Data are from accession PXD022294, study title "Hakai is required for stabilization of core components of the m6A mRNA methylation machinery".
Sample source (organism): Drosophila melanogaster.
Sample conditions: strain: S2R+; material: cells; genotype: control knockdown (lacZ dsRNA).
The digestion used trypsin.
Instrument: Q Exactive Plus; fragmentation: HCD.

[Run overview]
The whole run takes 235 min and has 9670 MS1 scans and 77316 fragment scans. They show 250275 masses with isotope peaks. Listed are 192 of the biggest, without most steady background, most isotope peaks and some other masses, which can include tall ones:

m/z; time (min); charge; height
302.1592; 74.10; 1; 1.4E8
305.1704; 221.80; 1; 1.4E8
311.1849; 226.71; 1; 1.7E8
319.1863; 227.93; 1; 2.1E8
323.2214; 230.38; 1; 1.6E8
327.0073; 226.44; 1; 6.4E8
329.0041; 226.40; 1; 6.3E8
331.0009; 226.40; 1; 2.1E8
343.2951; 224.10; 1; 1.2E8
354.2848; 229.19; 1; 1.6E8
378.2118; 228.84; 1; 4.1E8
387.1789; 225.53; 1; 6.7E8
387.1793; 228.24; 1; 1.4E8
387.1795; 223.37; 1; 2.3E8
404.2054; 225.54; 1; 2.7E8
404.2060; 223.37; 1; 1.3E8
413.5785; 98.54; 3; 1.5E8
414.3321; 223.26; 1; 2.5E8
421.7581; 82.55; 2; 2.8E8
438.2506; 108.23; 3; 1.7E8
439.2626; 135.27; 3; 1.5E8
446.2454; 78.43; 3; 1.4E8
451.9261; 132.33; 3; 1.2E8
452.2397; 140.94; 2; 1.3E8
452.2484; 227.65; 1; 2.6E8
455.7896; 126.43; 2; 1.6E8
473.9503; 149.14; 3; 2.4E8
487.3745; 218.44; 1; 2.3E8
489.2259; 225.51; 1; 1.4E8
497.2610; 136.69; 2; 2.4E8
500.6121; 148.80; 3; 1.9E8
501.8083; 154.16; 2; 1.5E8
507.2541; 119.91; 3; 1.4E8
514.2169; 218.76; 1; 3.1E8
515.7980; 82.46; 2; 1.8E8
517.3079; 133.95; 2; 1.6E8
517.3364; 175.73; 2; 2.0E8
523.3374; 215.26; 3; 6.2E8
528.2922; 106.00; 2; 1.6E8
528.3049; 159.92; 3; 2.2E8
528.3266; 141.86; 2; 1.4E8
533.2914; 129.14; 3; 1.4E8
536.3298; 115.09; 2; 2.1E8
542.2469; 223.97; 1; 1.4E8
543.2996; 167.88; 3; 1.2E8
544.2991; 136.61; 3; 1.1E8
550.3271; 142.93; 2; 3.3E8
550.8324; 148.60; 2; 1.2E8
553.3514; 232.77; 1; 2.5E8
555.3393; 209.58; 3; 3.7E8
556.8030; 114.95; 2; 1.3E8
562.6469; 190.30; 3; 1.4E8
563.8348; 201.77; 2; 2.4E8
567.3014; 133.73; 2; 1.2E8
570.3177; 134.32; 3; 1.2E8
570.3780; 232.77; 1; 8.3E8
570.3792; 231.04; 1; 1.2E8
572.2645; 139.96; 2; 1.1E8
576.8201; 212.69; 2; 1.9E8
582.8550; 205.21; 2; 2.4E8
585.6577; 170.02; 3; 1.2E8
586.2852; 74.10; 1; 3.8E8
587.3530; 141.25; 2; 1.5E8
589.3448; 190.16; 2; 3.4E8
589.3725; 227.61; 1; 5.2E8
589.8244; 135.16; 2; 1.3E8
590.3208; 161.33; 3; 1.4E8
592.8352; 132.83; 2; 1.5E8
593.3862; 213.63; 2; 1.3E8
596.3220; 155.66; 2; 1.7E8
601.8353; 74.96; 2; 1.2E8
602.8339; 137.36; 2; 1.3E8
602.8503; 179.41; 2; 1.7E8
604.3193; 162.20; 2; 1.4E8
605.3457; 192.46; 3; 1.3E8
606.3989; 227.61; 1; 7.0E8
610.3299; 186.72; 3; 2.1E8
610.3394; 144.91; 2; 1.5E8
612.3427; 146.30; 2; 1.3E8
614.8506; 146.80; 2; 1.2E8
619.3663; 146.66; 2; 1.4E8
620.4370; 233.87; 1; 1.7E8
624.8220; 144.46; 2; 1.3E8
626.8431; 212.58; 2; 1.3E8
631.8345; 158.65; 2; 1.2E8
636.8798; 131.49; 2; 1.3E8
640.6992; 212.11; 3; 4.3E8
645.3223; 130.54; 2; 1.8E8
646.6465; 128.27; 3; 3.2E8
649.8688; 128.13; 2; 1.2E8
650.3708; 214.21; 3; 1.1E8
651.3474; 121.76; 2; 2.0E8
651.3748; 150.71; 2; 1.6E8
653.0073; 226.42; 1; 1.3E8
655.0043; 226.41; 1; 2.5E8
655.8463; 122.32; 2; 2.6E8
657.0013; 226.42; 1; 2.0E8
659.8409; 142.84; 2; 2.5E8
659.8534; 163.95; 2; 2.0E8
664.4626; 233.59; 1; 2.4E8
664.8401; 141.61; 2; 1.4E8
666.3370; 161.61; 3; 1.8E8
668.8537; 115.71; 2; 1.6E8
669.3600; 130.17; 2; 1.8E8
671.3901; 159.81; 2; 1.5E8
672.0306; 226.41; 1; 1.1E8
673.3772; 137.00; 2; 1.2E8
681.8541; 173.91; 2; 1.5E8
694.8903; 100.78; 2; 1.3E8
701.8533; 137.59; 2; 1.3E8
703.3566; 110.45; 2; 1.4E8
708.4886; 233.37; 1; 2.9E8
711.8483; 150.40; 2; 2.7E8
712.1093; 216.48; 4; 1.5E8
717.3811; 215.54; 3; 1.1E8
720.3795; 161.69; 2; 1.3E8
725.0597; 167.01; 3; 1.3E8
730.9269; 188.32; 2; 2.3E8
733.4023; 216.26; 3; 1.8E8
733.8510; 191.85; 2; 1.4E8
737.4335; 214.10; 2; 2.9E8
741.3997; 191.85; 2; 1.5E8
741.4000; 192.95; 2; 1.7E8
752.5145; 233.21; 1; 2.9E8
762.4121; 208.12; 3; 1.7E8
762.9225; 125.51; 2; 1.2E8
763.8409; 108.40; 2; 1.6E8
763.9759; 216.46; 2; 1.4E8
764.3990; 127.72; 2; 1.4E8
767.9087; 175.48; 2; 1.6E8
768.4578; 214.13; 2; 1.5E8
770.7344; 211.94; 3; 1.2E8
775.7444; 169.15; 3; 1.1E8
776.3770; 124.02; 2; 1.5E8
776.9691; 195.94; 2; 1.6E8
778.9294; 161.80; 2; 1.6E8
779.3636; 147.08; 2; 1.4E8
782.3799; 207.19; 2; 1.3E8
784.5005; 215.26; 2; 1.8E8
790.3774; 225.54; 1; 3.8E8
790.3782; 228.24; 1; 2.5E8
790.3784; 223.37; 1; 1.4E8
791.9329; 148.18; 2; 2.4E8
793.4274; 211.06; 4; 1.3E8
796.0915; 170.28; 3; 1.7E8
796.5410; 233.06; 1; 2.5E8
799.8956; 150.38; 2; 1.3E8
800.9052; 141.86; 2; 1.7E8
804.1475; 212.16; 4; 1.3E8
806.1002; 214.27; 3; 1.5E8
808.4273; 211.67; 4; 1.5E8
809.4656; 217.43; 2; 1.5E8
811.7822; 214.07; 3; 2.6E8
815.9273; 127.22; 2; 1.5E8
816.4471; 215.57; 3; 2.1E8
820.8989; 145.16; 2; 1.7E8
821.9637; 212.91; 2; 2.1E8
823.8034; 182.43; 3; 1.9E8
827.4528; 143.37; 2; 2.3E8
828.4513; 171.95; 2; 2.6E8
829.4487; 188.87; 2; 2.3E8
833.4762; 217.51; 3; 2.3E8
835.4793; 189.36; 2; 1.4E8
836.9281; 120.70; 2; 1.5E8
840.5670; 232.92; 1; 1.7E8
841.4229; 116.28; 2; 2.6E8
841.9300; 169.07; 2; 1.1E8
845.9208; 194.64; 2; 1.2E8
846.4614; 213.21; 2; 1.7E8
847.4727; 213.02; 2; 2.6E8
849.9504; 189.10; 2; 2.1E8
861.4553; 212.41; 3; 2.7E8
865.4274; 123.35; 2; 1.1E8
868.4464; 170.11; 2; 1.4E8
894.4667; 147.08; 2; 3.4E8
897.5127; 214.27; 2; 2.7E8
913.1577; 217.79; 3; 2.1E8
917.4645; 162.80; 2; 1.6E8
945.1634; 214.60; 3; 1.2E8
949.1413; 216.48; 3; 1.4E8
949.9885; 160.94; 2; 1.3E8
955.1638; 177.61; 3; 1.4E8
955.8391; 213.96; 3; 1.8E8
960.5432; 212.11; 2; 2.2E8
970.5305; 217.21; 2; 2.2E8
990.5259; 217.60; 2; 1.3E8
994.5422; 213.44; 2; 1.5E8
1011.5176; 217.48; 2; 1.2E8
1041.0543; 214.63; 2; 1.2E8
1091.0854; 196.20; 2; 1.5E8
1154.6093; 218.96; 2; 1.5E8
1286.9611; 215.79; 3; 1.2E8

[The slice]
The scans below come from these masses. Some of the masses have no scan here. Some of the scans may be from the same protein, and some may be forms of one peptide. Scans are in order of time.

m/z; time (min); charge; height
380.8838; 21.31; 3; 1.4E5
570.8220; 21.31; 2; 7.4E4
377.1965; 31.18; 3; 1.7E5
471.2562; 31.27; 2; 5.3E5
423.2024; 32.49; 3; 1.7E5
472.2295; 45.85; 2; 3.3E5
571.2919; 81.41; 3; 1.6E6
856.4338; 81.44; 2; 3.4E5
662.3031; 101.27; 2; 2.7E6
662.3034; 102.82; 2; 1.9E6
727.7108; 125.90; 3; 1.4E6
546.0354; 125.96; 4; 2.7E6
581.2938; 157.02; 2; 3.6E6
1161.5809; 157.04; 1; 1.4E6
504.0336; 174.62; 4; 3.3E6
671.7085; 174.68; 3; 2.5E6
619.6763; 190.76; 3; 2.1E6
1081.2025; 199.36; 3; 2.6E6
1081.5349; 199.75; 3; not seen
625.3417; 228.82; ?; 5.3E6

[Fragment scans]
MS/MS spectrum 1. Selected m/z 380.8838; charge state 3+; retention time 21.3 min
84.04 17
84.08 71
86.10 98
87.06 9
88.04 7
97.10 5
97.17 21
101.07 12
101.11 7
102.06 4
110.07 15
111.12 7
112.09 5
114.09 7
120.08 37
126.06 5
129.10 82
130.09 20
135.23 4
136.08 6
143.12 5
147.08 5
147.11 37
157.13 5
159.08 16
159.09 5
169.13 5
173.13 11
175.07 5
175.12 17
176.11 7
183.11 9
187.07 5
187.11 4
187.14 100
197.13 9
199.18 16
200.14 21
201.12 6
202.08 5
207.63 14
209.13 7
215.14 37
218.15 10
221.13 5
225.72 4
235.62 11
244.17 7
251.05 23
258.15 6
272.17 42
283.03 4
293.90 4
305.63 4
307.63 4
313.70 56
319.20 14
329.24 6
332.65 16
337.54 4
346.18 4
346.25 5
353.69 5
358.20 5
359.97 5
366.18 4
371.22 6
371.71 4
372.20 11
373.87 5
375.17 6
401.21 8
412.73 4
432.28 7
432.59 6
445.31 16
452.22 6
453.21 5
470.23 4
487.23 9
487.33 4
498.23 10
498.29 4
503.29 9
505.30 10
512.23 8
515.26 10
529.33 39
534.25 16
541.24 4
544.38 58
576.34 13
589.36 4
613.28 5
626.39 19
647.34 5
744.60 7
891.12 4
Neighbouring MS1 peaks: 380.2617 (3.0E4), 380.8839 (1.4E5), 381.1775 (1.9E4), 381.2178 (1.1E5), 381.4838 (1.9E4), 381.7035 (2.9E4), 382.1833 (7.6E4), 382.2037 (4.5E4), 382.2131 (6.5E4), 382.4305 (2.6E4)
Ranked matches:
1) AKNSNPPITAK	almost certain
Annotated peaks: 84.08 immonium K-NH3; 86.10 immonium L/I; 87.06 immonium N; 101.11 immonium K; 129.10 y1-H2O; 130.09 y1-NH3; 147.11 y1; 183.11 b2-NH3; 200.14 b2; 201.12 y2-NH3; 218.15 y2; 313.70 y6^2; 319.20 y3; 346.18 b7-H2O^2; 401.21 b4; 432.28 y4; 498.23 b5-NH3; 515.26 b5; 529.33 y5; 626.39 y6

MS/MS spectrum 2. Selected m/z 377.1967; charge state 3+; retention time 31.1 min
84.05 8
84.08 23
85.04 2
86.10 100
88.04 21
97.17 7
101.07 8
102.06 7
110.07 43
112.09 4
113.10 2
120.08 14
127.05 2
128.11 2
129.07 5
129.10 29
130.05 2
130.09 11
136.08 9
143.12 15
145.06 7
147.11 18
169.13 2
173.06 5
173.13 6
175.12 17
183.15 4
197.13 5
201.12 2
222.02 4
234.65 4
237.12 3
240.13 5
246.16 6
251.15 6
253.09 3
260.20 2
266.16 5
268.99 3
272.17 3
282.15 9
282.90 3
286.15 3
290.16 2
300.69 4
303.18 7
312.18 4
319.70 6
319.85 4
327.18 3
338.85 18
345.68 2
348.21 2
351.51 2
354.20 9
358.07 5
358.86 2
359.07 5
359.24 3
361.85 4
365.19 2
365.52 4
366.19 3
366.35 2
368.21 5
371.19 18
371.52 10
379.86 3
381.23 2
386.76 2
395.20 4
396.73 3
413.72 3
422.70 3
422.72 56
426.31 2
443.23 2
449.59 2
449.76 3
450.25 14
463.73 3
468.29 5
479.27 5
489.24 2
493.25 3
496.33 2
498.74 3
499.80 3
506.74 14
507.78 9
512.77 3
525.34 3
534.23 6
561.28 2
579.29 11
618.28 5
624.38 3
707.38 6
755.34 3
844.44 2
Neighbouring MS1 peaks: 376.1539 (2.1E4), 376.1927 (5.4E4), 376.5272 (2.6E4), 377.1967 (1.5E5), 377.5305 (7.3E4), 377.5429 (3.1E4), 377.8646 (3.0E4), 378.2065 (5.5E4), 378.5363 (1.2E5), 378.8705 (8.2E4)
Ranked matches:
1) DGIHKEFQR	almost certain
Annotated peaks: 84.05 immonium E-H2O; 84.08 immonium K-NH3; 86.10 immonium L/I; 88.04 a1; 101.07 immonium Q; 102.06 immonium E; 110.07 immonium H; 112.09 immonium R-NH3; 120.08 immonium F; 145.06 a2; 173.06 b2; 175.12 y1; 251.15 internal IH; 266.16 internal HK; 282.15 y6^3; 286.15 y2-NH3; 303.18 y2; 319.85 y7^3; 338.85 y8^3; 345.68 y5-NH3^2; 354.20 y5^2; 371.19 prec-H2O^3; 371.52 prec-NH3^3; 395.20 internal HKE; 413.72 y6-H2O^2; 422.72 y6^2; 450.25 y3; 479.27 y7^2; 507.78 y8^2; 561.28 y4-H2O; 579.29 y4; 707.38 y5; 844.44 y6

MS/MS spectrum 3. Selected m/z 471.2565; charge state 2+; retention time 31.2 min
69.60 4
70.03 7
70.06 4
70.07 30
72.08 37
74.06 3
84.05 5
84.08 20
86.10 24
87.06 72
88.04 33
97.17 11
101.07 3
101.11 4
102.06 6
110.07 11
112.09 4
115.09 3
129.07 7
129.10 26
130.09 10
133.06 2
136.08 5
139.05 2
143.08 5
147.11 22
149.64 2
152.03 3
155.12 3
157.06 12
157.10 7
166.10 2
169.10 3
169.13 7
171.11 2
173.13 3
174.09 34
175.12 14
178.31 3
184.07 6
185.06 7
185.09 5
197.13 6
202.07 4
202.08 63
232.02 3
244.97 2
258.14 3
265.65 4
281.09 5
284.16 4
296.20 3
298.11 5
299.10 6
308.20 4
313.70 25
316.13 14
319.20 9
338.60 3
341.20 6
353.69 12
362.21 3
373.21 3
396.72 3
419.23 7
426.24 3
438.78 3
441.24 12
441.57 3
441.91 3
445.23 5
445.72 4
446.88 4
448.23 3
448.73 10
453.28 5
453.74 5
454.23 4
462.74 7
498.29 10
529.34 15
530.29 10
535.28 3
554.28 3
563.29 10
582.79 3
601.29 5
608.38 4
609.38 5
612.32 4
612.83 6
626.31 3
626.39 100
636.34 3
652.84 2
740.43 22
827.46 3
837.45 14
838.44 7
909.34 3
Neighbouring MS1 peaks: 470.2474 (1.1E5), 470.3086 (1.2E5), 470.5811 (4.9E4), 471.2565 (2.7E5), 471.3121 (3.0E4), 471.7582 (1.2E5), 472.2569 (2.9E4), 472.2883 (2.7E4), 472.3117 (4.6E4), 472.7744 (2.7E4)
Against scan 1, this peptide measures about 199.13 Da lighter. Shared peaks include that scan's y1, y3, y5, y6 and y6^2. Shifted by that mass: scan 1's b4 to 202.08 (b2 here), b5 to 316.13 (b3 here).
Ranked matches:
1) NSNPPITAK	almost certain
Annotated peaks: 70.07 immonium P; 74.06 immonium T; 84.08 immonium K-NH3; 86.10 immonium L/I; 87.06 a1; 101.11 immonium K; 129.10 y1-H2O; 130.09 y1-NH3; 147.11 y1; 174.09 a2; 184.07 b2-H2O; 185.06 b2-NH3; 202.08 b2; 298.11 b3-H2O; 299.10 b3-NH3; 308.20 internal PPI; 313.70 y6^2; 316.13 b3; 319.20 y3; 362.21 y7-NH3^2; 462.74 prec-NH3^2; 529.34 y5; 608.38 y6-H2O; 626.39 y6; 740.43 y7; 827.46 y8

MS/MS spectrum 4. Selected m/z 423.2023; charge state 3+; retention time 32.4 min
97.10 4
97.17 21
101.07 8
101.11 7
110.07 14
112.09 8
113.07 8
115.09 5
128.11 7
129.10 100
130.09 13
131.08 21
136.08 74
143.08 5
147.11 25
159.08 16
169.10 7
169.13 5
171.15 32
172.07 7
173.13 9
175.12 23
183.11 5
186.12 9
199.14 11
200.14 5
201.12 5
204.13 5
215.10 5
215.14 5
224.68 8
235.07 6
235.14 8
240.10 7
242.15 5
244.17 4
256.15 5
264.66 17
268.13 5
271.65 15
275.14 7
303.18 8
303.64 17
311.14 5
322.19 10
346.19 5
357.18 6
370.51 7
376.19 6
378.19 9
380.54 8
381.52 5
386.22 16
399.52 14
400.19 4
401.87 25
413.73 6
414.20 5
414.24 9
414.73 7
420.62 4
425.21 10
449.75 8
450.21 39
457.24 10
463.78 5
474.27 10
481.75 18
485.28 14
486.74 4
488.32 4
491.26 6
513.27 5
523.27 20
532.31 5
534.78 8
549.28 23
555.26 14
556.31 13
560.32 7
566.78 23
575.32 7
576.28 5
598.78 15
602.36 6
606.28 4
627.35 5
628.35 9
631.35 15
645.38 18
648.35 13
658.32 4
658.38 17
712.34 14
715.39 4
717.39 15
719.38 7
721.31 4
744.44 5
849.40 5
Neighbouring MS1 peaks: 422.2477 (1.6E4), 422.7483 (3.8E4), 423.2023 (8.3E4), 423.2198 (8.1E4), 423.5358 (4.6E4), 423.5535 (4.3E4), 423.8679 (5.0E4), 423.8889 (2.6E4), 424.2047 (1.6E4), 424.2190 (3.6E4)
Ranked matches:
1) ASM[+15.9949]LKDM[+15.9949]HFR	almost certain
Annotated peaks: 101.11 immonium K; 110.07 immonium H; 112.09 immonium R-NH3; 131.08 a2; 159.08 b2; 175.12 y1; 271.65 y4-CH4SO^2; 303.64 y4^2; 322.19 y2; 370.51 y8^3; 399.52 y9^3; 401.87 prec-CH4SO^3; 425.21 y6^2; 449.75 y7-CH4SO^2; 481.75 y7^2; 523.27 y8-CH4SO^2; 555.26 y8^2; 566.78 y9-CH4SO^2; 598.78 y9^2; 606.28 y4; 721.31 y5; 849.40 y6
Further peaks fit a co-eluting peptide: AKQEVYVM[+15.9949]QR, 3+, precursor 423.22. Ions: 200.14 b2; 303.18 y2; 450.21 y3; 457.24 b4; 549.28 y4; 556.31 b5; 712.34 y5; 719.38 b6

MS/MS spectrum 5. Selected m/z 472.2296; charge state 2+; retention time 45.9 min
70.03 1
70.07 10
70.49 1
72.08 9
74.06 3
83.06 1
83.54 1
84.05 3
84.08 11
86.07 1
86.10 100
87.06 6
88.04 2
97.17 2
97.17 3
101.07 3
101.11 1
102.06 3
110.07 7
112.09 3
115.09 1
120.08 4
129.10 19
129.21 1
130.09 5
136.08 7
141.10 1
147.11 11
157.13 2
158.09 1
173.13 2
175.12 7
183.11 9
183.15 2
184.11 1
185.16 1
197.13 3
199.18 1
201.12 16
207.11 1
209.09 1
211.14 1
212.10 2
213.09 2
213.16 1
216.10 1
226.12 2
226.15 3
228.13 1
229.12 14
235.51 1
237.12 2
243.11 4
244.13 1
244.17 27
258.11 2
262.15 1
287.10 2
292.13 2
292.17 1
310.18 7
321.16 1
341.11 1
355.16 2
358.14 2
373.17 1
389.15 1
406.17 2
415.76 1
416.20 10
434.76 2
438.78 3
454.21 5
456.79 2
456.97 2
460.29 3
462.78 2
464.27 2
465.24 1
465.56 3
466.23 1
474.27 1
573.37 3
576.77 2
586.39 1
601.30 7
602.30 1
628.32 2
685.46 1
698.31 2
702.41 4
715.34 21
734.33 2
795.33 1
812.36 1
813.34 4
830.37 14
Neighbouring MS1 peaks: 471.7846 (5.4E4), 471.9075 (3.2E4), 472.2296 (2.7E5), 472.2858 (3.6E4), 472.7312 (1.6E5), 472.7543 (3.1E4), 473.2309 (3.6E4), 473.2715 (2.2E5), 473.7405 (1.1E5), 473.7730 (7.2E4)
Ranked matches:
1) LDNGAYYK	almost certain
Annotated peaks: 84.08 immonium K-NH3; 86.10 immonium L/I; 87.06 immonium N; 88.04 immonium D; 101.11 immonium K; 129.10 y1-H2O; 130.09 y1-NH3; 136.08 immonium Y; 147.11 y1; 201.12 a2; 229.12 b2; 243.11 internal NGA; 287.10 internal DNG; 292.13 internal GAY; 292.17 y2-H2O; 310.18 y2; 358.14 internal DNGA; 406.17 internal NGAY; 601.30 y5; 698.31 y6-NH3; 715.34 y6; 812.36 y7-H2O; 813.34 y7-NH3; 830.37 y7

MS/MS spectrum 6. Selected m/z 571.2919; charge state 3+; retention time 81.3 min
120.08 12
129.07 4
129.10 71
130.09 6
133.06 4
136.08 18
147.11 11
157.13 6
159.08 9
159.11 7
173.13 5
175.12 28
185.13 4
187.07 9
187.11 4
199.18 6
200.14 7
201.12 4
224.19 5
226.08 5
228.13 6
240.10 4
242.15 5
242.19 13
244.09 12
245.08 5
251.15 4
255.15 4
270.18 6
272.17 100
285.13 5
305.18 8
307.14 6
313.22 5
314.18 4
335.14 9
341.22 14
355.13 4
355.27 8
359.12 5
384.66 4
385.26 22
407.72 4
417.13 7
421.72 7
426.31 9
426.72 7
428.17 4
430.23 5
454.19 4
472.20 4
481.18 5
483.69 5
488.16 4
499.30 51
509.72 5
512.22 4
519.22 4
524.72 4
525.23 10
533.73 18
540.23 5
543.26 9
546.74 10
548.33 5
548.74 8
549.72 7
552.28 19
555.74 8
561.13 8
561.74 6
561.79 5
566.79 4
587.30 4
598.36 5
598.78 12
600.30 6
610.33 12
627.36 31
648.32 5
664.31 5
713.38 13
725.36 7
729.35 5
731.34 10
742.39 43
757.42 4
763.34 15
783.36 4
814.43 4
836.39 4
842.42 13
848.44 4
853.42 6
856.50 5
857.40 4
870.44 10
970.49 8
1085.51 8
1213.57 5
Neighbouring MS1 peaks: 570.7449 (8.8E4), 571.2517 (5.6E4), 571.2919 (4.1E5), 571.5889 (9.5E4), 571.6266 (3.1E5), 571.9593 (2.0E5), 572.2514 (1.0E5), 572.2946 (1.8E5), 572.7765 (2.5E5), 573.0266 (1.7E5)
Ranked matches:
1) IKIAGDDEQDQNIPR	almost certain
Annotated peaks: 129.07 internal AG; 157.13 internal IA-CO; 175.12 y1; 185.13 internal IA; 200.14 internal NI-CO; 228.13 internal NI; 242.15 internal IAG; 242.19 b2; 244.09 internal QD; 245.08 internal DE; 255.15 y2-NH3; 272.17 y2; 313.22 internal KIA; 314.18 y5^2; 355.27 b3; 359.12 internal AGDD; 385.26 y3; 417.13 internal GDDE; 421.72 b8^2; 426.31 b4; 426.72 y7-H2O^2; 488.16 internal DDEQ; 499.30 y4; 543.26 b10^2; 598.36 b6; 610.33 y5-NH3; 627.36 y5; 664.31 b12^2; 713.38 b7; 725.36 y6-NH3; 742.39 y6; 814.43 a8; 842.42 b8; 853.42 y7-NH3; 870.44 y7; 970.49 b9; 1085.51 b10; 1213.57 b11

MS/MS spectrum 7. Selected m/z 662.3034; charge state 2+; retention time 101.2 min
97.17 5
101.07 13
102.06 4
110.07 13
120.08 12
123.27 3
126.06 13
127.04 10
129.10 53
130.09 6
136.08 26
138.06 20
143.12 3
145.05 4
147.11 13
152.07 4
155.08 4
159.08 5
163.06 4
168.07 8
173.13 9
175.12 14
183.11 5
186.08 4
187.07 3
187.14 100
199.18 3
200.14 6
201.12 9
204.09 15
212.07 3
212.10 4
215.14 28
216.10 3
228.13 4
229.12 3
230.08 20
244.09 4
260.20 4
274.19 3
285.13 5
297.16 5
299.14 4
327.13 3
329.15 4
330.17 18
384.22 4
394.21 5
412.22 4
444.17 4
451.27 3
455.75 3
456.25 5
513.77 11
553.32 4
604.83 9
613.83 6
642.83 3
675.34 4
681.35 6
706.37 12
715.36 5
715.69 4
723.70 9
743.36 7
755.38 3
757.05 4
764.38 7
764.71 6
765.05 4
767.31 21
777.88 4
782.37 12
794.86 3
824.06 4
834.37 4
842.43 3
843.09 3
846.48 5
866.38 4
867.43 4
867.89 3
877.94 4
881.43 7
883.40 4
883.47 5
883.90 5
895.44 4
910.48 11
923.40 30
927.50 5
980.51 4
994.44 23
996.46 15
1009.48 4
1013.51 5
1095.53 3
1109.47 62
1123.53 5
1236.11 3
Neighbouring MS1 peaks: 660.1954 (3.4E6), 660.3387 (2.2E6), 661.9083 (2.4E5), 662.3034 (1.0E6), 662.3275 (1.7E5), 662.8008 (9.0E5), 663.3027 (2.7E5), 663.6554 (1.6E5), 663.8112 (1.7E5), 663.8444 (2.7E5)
Ranked matches:
1) TIDAGVC[+125.0477]NYSR	almost certain
Annotated peaks: 136.08 immonium Y; 175.12 y1; 187.14 a2; 215.14 b2; 228.13 internal AGV; 244.09 internal DAG; 330.17 b3; 767.31 y5; 866.38 y6; 923.40 y7; 994.44 y8; 1109.47 y9

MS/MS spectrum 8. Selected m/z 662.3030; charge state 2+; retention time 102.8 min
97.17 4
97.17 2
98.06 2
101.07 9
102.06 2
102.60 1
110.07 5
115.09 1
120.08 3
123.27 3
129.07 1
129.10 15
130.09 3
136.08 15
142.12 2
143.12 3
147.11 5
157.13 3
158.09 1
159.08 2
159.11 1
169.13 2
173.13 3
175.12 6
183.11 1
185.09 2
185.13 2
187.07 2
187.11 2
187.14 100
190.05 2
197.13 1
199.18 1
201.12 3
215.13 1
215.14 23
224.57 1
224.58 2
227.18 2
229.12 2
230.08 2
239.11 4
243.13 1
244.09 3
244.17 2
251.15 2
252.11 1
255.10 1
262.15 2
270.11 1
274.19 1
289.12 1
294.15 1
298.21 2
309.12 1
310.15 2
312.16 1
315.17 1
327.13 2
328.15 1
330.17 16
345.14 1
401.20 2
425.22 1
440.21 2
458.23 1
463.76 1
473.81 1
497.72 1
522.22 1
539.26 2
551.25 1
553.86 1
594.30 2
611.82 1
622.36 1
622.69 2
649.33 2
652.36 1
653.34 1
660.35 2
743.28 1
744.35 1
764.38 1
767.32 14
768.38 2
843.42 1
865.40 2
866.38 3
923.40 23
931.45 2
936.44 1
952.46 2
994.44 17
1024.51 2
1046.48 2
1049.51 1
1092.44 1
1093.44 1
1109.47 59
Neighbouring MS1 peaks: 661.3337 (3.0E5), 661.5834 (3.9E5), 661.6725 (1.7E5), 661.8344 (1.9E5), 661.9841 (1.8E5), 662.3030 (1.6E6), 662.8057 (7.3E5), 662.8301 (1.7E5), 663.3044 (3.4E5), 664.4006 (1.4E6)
The same precursor as scan 7, but 2 min later. The peaks in common include scan 7's b2, b3, y1, y5, y6, y7, y8 and y9.
Ranked matches:
1) TIDAGVC[+125.0477]NYSR	almost certain
Annotated peaks: 101.07 internal AG-CO; 129.07 internal AG; 136.08 immonium Y; 158.09 y1-NH3; 159.08 internal DA-CO; 175.12 y1; 187.07 internal DA; 187.14 a2; 197.13 b2-H2O; 201.12 internal ID-CO; 215.14 b2; 229.12 internal ID; 244.09 internal DAG; 262.15 y2; 312.16 b3-H2O; 330.17 b3; 401.20 b4; 425.22 y3; 440.21 b5-H2O; 458.23 b5; 497.72 y8^2; 539.26 y4; 767.32 y5; 866.38 y6; 923.40 y7; 994.44 y8; 1092.44 y9-NH3; 1093.44 y9-NH3+i; 1109.47 y9

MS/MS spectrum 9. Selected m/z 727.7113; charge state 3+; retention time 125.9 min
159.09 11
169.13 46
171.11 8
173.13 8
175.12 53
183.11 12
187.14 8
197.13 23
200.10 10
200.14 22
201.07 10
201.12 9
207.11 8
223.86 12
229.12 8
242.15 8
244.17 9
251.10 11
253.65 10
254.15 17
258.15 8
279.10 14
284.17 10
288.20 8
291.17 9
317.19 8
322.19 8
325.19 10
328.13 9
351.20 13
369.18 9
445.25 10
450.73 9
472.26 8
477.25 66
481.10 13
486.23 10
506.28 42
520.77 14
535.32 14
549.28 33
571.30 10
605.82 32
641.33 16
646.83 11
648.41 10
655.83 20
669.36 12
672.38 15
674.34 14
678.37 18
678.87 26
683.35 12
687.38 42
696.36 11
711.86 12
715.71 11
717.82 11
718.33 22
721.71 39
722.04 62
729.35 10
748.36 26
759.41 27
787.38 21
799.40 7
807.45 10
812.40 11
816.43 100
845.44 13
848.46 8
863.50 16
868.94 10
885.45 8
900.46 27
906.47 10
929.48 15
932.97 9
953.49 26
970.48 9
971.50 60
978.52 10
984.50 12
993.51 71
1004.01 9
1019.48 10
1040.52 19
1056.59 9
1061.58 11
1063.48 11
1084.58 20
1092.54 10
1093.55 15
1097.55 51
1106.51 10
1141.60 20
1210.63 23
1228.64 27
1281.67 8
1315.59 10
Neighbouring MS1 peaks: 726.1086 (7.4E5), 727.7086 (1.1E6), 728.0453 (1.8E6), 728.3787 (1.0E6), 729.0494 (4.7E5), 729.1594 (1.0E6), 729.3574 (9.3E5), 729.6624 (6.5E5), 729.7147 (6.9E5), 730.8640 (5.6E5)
Ranked matches:
1) VRDDLMGLAIGSHGSNIQAAR	almost certain
Annotated peaks: 171.11 internal GL; 175.12 y1; 200.10 internal QA; 201.12 internal DL-CO; 229.12 internal DL; 242.15 internal IQ; 258.15 internal IGS; 317.19 y3; 445.25 y4; 450.73 b8^2; 477.25 y9^2; 486.23 b4; 520.77 y10^2; 549.28 y11^2; 571.30 b11^2; 605.82 y12^2; 641.33 y13^2; 672.38 y6; 674.34 b13-H2O^2; 683.35 b13^2; 711.86 b14^2; 721.71 prec-H2O^3; 722.04 prec-NH3^3; 759.41 y7; 787.38 b7; 799.40 y8-NH3; 812.40 b16^2; 816.43 y8; 848.46 y17^2; 868.94 b17^2; 900.46 b8; 932.97 b18^2; 953.49 y9; 971.50 b9; 1004.01 b20^2; 1040.52 y10; 1056.59 a10; 1084.58 b10; 1097.55 y11; 1141.60 b11; 1210.63 y12; 1228.64 b12; 1281.67 y13

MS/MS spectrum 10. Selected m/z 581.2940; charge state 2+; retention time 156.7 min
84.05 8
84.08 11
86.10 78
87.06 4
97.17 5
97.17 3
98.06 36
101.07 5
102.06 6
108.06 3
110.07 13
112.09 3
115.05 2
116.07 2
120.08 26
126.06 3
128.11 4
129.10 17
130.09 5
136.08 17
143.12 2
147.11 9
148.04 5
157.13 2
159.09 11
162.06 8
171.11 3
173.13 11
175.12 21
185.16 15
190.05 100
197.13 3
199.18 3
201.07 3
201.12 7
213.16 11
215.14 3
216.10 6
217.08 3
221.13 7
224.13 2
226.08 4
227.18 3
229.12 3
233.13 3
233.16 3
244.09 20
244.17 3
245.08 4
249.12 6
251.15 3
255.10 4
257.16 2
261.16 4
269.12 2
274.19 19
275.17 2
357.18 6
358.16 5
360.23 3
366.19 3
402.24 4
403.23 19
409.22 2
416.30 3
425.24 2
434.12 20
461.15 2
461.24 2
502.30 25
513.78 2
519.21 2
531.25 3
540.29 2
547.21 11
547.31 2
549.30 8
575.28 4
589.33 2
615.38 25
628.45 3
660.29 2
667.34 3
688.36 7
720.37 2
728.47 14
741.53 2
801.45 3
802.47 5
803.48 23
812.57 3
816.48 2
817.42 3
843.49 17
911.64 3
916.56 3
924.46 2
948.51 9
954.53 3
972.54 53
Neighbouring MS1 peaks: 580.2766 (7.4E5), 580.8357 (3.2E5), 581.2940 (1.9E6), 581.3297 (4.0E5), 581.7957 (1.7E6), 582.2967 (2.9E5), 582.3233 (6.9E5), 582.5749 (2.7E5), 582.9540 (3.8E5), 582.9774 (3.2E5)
Ranked matches:
1) [+42.0106]-M[+15.9949]EDLLVEVR	almost certain
Annotated peaks: 84.05 immonium E-H2O; 86.10 immonium L/I; 102.06 immonium E; 112.09 immonium R-NH3; 162.06 a1; 175.12 y1; 185.16 internal LV-CO; 190.05 b1; 199.18 internal LL-CO; 201.12 internal DL-CO; 213.16 internal LV; 217.08 internal ED-CO; 227.18 internal LL; 229.12 internal DL; 245.08 internal ED; 255.10 b2-CH4SO; 257.16 y2-NH3; 274.19 y2; 358.16 internal EDL; 403.23 y3; 434.12 b3; 502.30 y4; 519.21 a4; 547.21 b4; 549.30 prec-CH4SO^2; 615.38 y5; 660.29 b5; 728.47 y6; 843.49 y7; 954.53 y8-H2O; 972.54 y8

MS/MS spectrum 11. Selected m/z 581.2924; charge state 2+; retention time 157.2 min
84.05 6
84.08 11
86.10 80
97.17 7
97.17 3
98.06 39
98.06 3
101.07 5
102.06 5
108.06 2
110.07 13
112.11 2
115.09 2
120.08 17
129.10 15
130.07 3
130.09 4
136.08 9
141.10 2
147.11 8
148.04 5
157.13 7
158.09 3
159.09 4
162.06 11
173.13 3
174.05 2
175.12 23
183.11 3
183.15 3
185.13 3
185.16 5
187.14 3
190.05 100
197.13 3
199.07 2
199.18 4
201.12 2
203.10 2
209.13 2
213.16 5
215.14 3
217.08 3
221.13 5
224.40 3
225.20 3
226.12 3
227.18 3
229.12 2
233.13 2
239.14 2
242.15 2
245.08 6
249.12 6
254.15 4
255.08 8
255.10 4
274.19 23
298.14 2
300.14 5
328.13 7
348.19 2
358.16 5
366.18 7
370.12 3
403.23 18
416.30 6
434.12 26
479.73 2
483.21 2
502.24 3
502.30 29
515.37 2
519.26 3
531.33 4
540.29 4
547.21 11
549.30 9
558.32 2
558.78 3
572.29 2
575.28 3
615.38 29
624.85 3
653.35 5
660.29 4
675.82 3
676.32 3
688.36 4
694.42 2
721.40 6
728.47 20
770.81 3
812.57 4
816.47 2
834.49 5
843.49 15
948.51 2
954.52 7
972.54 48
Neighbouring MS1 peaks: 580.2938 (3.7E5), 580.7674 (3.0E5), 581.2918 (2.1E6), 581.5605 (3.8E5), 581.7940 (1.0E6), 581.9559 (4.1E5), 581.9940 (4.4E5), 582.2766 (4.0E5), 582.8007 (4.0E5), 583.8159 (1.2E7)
Same precursor as scan 10 and at about the same time. Recurring here: that scan's y1, y2, y3, y4, y5, y6, y7 and y8.
Ranked matches:
1) [+42.0106]-M[+15.9949]EDLLVEVR	almost certain
Annotated peaks: 84.05 immonium E-H2O; 86.10 immonium L/I; 102.06 immonium E; 158.09 y1-NH3; 162.06 a1; 175.12 y1; 185.16 internal LV-CO; 190.05 b1; 199.18 internal LL-CO; 201.12 internal DL-CO; 213.16 internal LV; 217.08 internal ED-CO; 227.18 internal LL; 229.12 internal DL; 245.08 internal ED; 255.10 b2-CH4SO; 274.19 y2; 358.16 internal EDL; 370.12 b3-CH4SO; 403.23 y3; 434.12 b3; 483.21 b4-CH4SO; 502.30 y4; 547.21 b4; 549.30 prec-CH4SO^2; 572.29 prec-H2O^2; 615.38 y5; 660.29 b5; 728.47 y6; 843.49 y7; 954.52 y8-H2O; 972.54 y8

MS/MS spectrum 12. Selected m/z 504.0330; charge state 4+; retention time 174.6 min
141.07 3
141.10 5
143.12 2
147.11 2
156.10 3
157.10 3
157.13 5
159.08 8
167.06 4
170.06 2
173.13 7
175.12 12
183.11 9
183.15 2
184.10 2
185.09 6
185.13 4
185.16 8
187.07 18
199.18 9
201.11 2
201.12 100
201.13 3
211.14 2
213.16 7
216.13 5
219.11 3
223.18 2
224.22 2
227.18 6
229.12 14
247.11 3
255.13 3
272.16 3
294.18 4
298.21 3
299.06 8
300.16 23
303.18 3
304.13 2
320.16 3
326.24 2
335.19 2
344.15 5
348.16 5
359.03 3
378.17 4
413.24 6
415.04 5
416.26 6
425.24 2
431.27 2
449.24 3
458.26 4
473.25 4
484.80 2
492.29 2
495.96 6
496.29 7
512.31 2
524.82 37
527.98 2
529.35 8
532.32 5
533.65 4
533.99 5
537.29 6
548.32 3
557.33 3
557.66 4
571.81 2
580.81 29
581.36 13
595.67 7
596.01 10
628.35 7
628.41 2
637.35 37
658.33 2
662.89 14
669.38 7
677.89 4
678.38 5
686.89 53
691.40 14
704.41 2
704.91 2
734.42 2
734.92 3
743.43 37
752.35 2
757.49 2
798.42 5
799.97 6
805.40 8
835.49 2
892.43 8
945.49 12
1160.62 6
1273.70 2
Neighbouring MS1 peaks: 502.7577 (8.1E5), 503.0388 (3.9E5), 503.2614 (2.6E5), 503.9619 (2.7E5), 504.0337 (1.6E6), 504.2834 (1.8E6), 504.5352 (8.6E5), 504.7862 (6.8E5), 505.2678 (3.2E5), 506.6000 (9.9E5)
Ranked matches:
1) DLDALIVISKFEHTQKR	almost certain
Annotated peaks: 157.13 internal AL-CO; 159.08 internal DA-CO; 175.12 y1; 185.13 internal AL; 185.16 internal IV-CO; 187.07 internal DA; 199.18 internal LI-CO; 201.12 a2; 213.16 internal IV; 216.13 internal SK; 227.18 internal LI; 229.12 b2; 298.21 internal ALI; 300.16 internal LDA; 326.24 internal LIV; 335.19 y5^2; 344.15 b3; 413.24 internal LDAL; 425.24 y10^3; 431.27 y3; 458.26 y11^3; 473.25 y7^2; 495.96 y12^3; 496.29 y12^3+i; 532.32 y4; 533.65 y13^3; 533.99 y13^3+i; 537.29 y8^2; 557.33 y14^3; 557.66 y14^3+i; 571.81 y9-H2O^2; 580.81 y9^2; 595.67 y15^3; 596.01 y15^3+i; 628.35 y10-H2O^2; 637.35 y10^2; 669.38 y5; 677.89 y11-H2O^2; 678.38 y11-H2O^2+i; 686.89 y11^2; 734.42 y12-H2O^2; 734.92 y12-H2O^2+i; 743.43 y12^2; 798.42 y6; 799.97 y13^2; 835.49 y14^2; 945.49 y7; 1160.62 y9; 1273.70 y10

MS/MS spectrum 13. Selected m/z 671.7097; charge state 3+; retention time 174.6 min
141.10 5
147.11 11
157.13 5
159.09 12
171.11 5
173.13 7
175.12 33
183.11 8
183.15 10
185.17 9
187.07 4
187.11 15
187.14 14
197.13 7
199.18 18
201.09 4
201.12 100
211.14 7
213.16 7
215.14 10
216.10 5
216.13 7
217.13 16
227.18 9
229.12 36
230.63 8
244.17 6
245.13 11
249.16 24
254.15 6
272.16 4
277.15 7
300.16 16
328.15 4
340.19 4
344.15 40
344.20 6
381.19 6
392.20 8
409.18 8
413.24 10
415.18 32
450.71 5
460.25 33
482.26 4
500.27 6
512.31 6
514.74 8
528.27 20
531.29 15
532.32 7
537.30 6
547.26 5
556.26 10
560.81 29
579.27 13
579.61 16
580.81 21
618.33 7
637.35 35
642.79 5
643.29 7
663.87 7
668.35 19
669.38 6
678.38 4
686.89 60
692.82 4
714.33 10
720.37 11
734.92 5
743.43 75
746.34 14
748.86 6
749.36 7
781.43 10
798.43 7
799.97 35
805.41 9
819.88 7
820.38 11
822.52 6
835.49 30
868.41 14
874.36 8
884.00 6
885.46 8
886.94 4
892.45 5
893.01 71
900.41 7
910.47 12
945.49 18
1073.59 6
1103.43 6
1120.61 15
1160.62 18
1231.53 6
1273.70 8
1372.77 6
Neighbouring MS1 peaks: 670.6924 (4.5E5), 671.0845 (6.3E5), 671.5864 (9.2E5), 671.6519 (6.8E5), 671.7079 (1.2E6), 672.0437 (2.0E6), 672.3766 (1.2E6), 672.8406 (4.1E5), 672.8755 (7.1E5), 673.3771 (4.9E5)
The same neutral mass as scan 12, in a different charge state and at about the same time. Shared peaks include that scan's y9, y9^2, y10, y10^2, y11^2, y12^2, y13^2 and y14^2.
Ranked matches:
1) DLDALIVISKFEHTQKR	almost certain
Annotated peaks: 175.12 y1; 185.17 internal IV-CO; 187.07 internal DA; 199.18 internal LI-CO; 201.12 a2; 213.16 internal IV; 216.13 internal SK; 227.18 internal LI; 229.12 b2; 300.16 internal LDA; 344.15 b3; 413.24 internal LDAL; 415.18 b4; 500.27 a5; 528.27 b5; 532.32 y4; 537.30 y8^2; 580.81 y9^2; 637.35 y10^2; 663.87 b12-H2O^2; 669.38 y5; 686.89 y11^2; 734.92 y12-NH3^2; 743.43 y12^2; 798.43 y6; 799.97 y13^2; 835.49 y14^2; 884.00 y15-H2O^2; 893.01 y15^2; 945.49 y7; 1073.59 y8; 1160.62 y9; 1273.70 y10; 1372.77 y11
Further peaks fit a co-eluting peptide: DVGHPHAWQTLGFDPLELHAEGVR, 4+, precursor 671.09. Ions: 409.18 b4; 460.25 y4; 531.29 y5; 668.35 y6; 714.33 b7; 781.43 y7; 900.41 b8; 910.47 y8; 1120.61 y10

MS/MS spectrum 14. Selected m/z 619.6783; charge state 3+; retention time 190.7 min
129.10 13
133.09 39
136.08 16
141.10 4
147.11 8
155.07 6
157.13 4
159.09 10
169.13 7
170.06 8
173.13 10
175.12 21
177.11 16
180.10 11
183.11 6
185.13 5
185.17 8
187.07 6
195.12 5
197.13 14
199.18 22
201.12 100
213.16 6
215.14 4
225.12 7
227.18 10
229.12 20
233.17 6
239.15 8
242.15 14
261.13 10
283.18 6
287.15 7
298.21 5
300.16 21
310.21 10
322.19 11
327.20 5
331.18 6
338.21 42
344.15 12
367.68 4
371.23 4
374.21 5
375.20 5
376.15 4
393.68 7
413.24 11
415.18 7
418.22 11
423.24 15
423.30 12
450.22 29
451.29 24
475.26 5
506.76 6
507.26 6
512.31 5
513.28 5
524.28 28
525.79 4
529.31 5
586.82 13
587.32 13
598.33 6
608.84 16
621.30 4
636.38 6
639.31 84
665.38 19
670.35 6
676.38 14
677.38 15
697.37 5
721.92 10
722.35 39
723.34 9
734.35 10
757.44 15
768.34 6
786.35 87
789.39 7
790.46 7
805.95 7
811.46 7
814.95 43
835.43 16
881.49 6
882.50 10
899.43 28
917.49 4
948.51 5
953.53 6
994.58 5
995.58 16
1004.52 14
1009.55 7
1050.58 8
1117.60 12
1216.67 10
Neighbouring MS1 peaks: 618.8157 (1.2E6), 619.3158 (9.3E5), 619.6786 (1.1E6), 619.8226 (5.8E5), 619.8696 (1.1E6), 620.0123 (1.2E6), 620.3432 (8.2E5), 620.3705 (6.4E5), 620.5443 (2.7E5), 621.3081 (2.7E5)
Relative to scan 12, this peptide measures about 156.09 Da lighter. The peaks in common include that scan's b2 and b3. Shifted by that mass, divided by the ion's charge: scan 12's y5 to 513.28 (y4 here), y7 to 789.39 (y6 here), y9 to 1004.52 (y8 here), y10 to 1117.60 (y9 here), y11^2 to 608.84 (y10^2 here).
Ranked matches:
1) DLDALIVISKFEHTQK	almost certain
Annotated peaks: 129.10 y1-H2O; 147.11 y1; 180.10 y3-NH3^2; 201.12 a2; 229.12 b2; 298.21 internal ALI; 300.16 internal LDA; 344.15 b3; 413.24 internal LDAL; 415.18 b4; 513.28 y4; 608.84 y10^2; 665.38 y11^2; 721.92 y12^2; 757.44 y13^2; 789.39 y6; 805.95 y14-H2O^2; 814.95 y14^2; 917.49 y7; 1004.52 y8; 1117.60 y9; 1216.67 y10

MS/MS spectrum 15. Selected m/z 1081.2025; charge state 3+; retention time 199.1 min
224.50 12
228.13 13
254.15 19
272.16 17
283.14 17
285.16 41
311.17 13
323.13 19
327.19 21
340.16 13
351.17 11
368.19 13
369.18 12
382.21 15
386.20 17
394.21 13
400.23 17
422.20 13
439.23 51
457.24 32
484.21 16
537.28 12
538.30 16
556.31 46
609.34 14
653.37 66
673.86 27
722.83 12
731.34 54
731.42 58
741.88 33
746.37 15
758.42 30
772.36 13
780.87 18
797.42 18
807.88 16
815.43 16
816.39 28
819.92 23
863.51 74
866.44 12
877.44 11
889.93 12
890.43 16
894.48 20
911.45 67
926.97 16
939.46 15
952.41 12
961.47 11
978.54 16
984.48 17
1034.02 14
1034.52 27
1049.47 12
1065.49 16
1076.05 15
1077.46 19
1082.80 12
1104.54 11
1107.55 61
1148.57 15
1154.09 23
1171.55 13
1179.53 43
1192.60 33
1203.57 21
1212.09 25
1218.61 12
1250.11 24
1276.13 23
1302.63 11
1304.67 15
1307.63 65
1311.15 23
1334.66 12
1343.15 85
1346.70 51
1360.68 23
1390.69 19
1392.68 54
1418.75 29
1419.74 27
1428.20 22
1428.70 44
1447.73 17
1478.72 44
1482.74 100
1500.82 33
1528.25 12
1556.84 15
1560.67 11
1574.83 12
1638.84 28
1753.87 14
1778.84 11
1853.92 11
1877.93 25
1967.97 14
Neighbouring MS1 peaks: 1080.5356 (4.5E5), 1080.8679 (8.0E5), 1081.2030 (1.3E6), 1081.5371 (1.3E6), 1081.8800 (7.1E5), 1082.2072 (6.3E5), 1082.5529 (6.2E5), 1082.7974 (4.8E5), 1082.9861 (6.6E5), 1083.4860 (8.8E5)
Ranked matches:
1) GQVTAVADDGIFVDVDGVPESM[+15.9949]KYPFVNVR with an M+1 precursor	almost certain
Annotated peaks: 228.13 internal QV; 254.15 internal GVP; 272.16 internal VTA; 285.16 b3; 368.19 b4-H2O; 369.18 b4-NH3; 386.20 b4; 439.23 b5-H2O; 457.24 b5; 538.30 b6-H2O; 556.31 b6; 609.34 b7-H2O; 731.42 y6; 741.88 y12^2; 819.92 y14^2; 877.44 y15^2; 894.48 y7; 926.97 y16^2; 984.48 y17^2; 1034.02 y18^2; 1034.52 y18^2+i; 1107.55 y19^2; 1192.60 y21^2; 1250.11 y22^2; 1307.63 y23^2; 1311.15 y24-CH4SO^2; 1343.15 y24^2; 1360.68 y25-CH4SO^2; 1392.68 y25^2; 1418.75 y12-CH4SO; 1428.20 y26^2; 1428.70 y26^2+i; 1478.72 y27^2; 1482.74 y12; 1528.25 y28^2; 1574.83 y14-CH4SO; 1638.84 y14; 1753.87 y15; 1967.97 y17

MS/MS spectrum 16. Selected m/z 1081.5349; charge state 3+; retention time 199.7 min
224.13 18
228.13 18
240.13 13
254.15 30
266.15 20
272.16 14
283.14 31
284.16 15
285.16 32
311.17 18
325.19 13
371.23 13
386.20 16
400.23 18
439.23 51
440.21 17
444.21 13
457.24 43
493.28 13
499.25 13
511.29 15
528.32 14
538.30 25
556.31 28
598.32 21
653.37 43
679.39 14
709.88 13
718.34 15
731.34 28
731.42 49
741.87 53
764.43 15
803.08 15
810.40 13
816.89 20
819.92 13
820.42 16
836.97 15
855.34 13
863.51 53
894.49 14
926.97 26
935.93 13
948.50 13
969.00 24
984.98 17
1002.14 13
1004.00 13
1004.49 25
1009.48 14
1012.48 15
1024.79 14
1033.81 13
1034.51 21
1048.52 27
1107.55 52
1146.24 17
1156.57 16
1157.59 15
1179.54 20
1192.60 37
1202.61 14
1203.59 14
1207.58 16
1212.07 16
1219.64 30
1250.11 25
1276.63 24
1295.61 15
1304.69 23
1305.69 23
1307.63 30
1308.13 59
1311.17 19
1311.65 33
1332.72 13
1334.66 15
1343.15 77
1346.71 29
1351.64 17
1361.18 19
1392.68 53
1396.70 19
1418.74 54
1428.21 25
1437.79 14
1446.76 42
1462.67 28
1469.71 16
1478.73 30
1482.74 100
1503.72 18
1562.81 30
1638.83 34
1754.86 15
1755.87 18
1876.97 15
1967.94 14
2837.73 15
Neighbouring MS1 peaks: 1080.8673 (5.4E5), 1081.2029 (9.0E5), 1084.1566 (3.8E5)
Ranked matches:
1) GQVTAVADDGIFVDVDGVPESM[+15.9949]KYPFVNVR with an M+2 precursor	highly likely
Annotated peaks: 254.15 internal GVP; 272.16 internal VTA; 285.16 b3; 371.23 internal VTAV; 386.20 b4; 439.23 b5-H2O; 440.21 b5-NH3; 457.24 b5; 528.32 a6; 538.30 b6-H2O; 556.31 b6; 709.88 y12-CH4SO^2; 731.42 y6; 741.87 y12^2; 819.92 y14^2; 820.42 y14^2+i; 894.49 y7; 926.97 y16^2; 1009.48 b11-H2O; 1107.55 y19^2; 1156.57 b12-H2O; 1192.60 y21^2; 1250.11 y22^2; 1295.61 b25-NH3^2; 1307.63 y23^2; 1308.13 y23^2+i; 1343.15 y24^2; 1392.68 y25^2; 1418.74 y12-CH4SO; 1428.21 y26^2; 1469.71 b15-H2O; 1478.73 y27^2; 1482.74 y12; 1638.83 y14; 1967.94 y17

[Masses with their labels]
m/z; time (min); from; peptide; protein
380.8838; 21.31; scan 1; AKNSNPPITAK; Fmr1
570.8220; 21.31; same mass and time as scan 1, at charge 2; AKNSNPPITAK; Fmr1
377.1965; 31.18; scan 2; DGIHKEFQR; Fmr1
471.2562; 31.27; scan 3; NSNPPITAK; Fmr1
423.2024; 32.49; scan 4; ASM[+15.9949]LKDM[+15.9949]HFR; Fmr1
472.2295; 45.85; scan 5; LDNGAYYK; Fmr1
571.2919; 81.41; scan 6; IKIAGDDEQDQNIPR; a variant or close relative of Fmr1
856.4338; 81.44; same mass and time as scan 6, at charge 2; IKIAGDDEQDQNIPR; a variant or close relative of Fmr1
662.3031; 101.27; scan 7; TIDAGVC[+125.0477]NYSR; Fmr1
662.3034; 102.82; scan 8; TIDAGVC[+125.0477]NYSR; Fmr1
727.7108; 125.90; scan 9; VRDDLMGLAIGSHGSNIQAAR; Fmr1
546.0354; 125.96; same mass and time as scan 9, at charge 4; VRDDLMGLAIGSHGSNIQAAR; Fmr1
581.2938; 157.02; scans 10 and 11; [+42.0106]-M[+15.9949]EDLLVEVR; Fmr1
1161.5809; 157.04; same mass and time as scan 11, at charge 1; [+42.0106]-M[+15.9949]EDLLVEVR; Fmr1
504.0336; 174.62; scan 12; DLDALIVISKFEHTQKR; Fmr1
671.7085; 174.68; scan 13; DLDALIVISKFEHTQKR; Fmr1
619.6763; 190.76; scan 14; DLDALIVISKFEHTQK; Fmr1
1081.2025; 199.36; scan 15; GQVTAVADDGIFVDVDGVPESM[+15.9949]KYPFVNVR with an M+1 precursor; Fmr1
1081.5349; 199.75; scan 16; GQVTAVADDGIFVDVDGVPESM[+15.9949]KYPFVNVR with an M+2 precursor; Fmr1
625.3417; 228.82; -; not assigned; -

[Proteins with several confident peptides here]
- Scans 1, 2, 3, 4, 5, 6, 7, 8, 9, 10, 11, 12, 13, 14, 15 and 16: 12 peptides of Fragile X messenger ribonucleoprotein 1 homolog (Fmr1, Q9NFU0) or of its close relatives.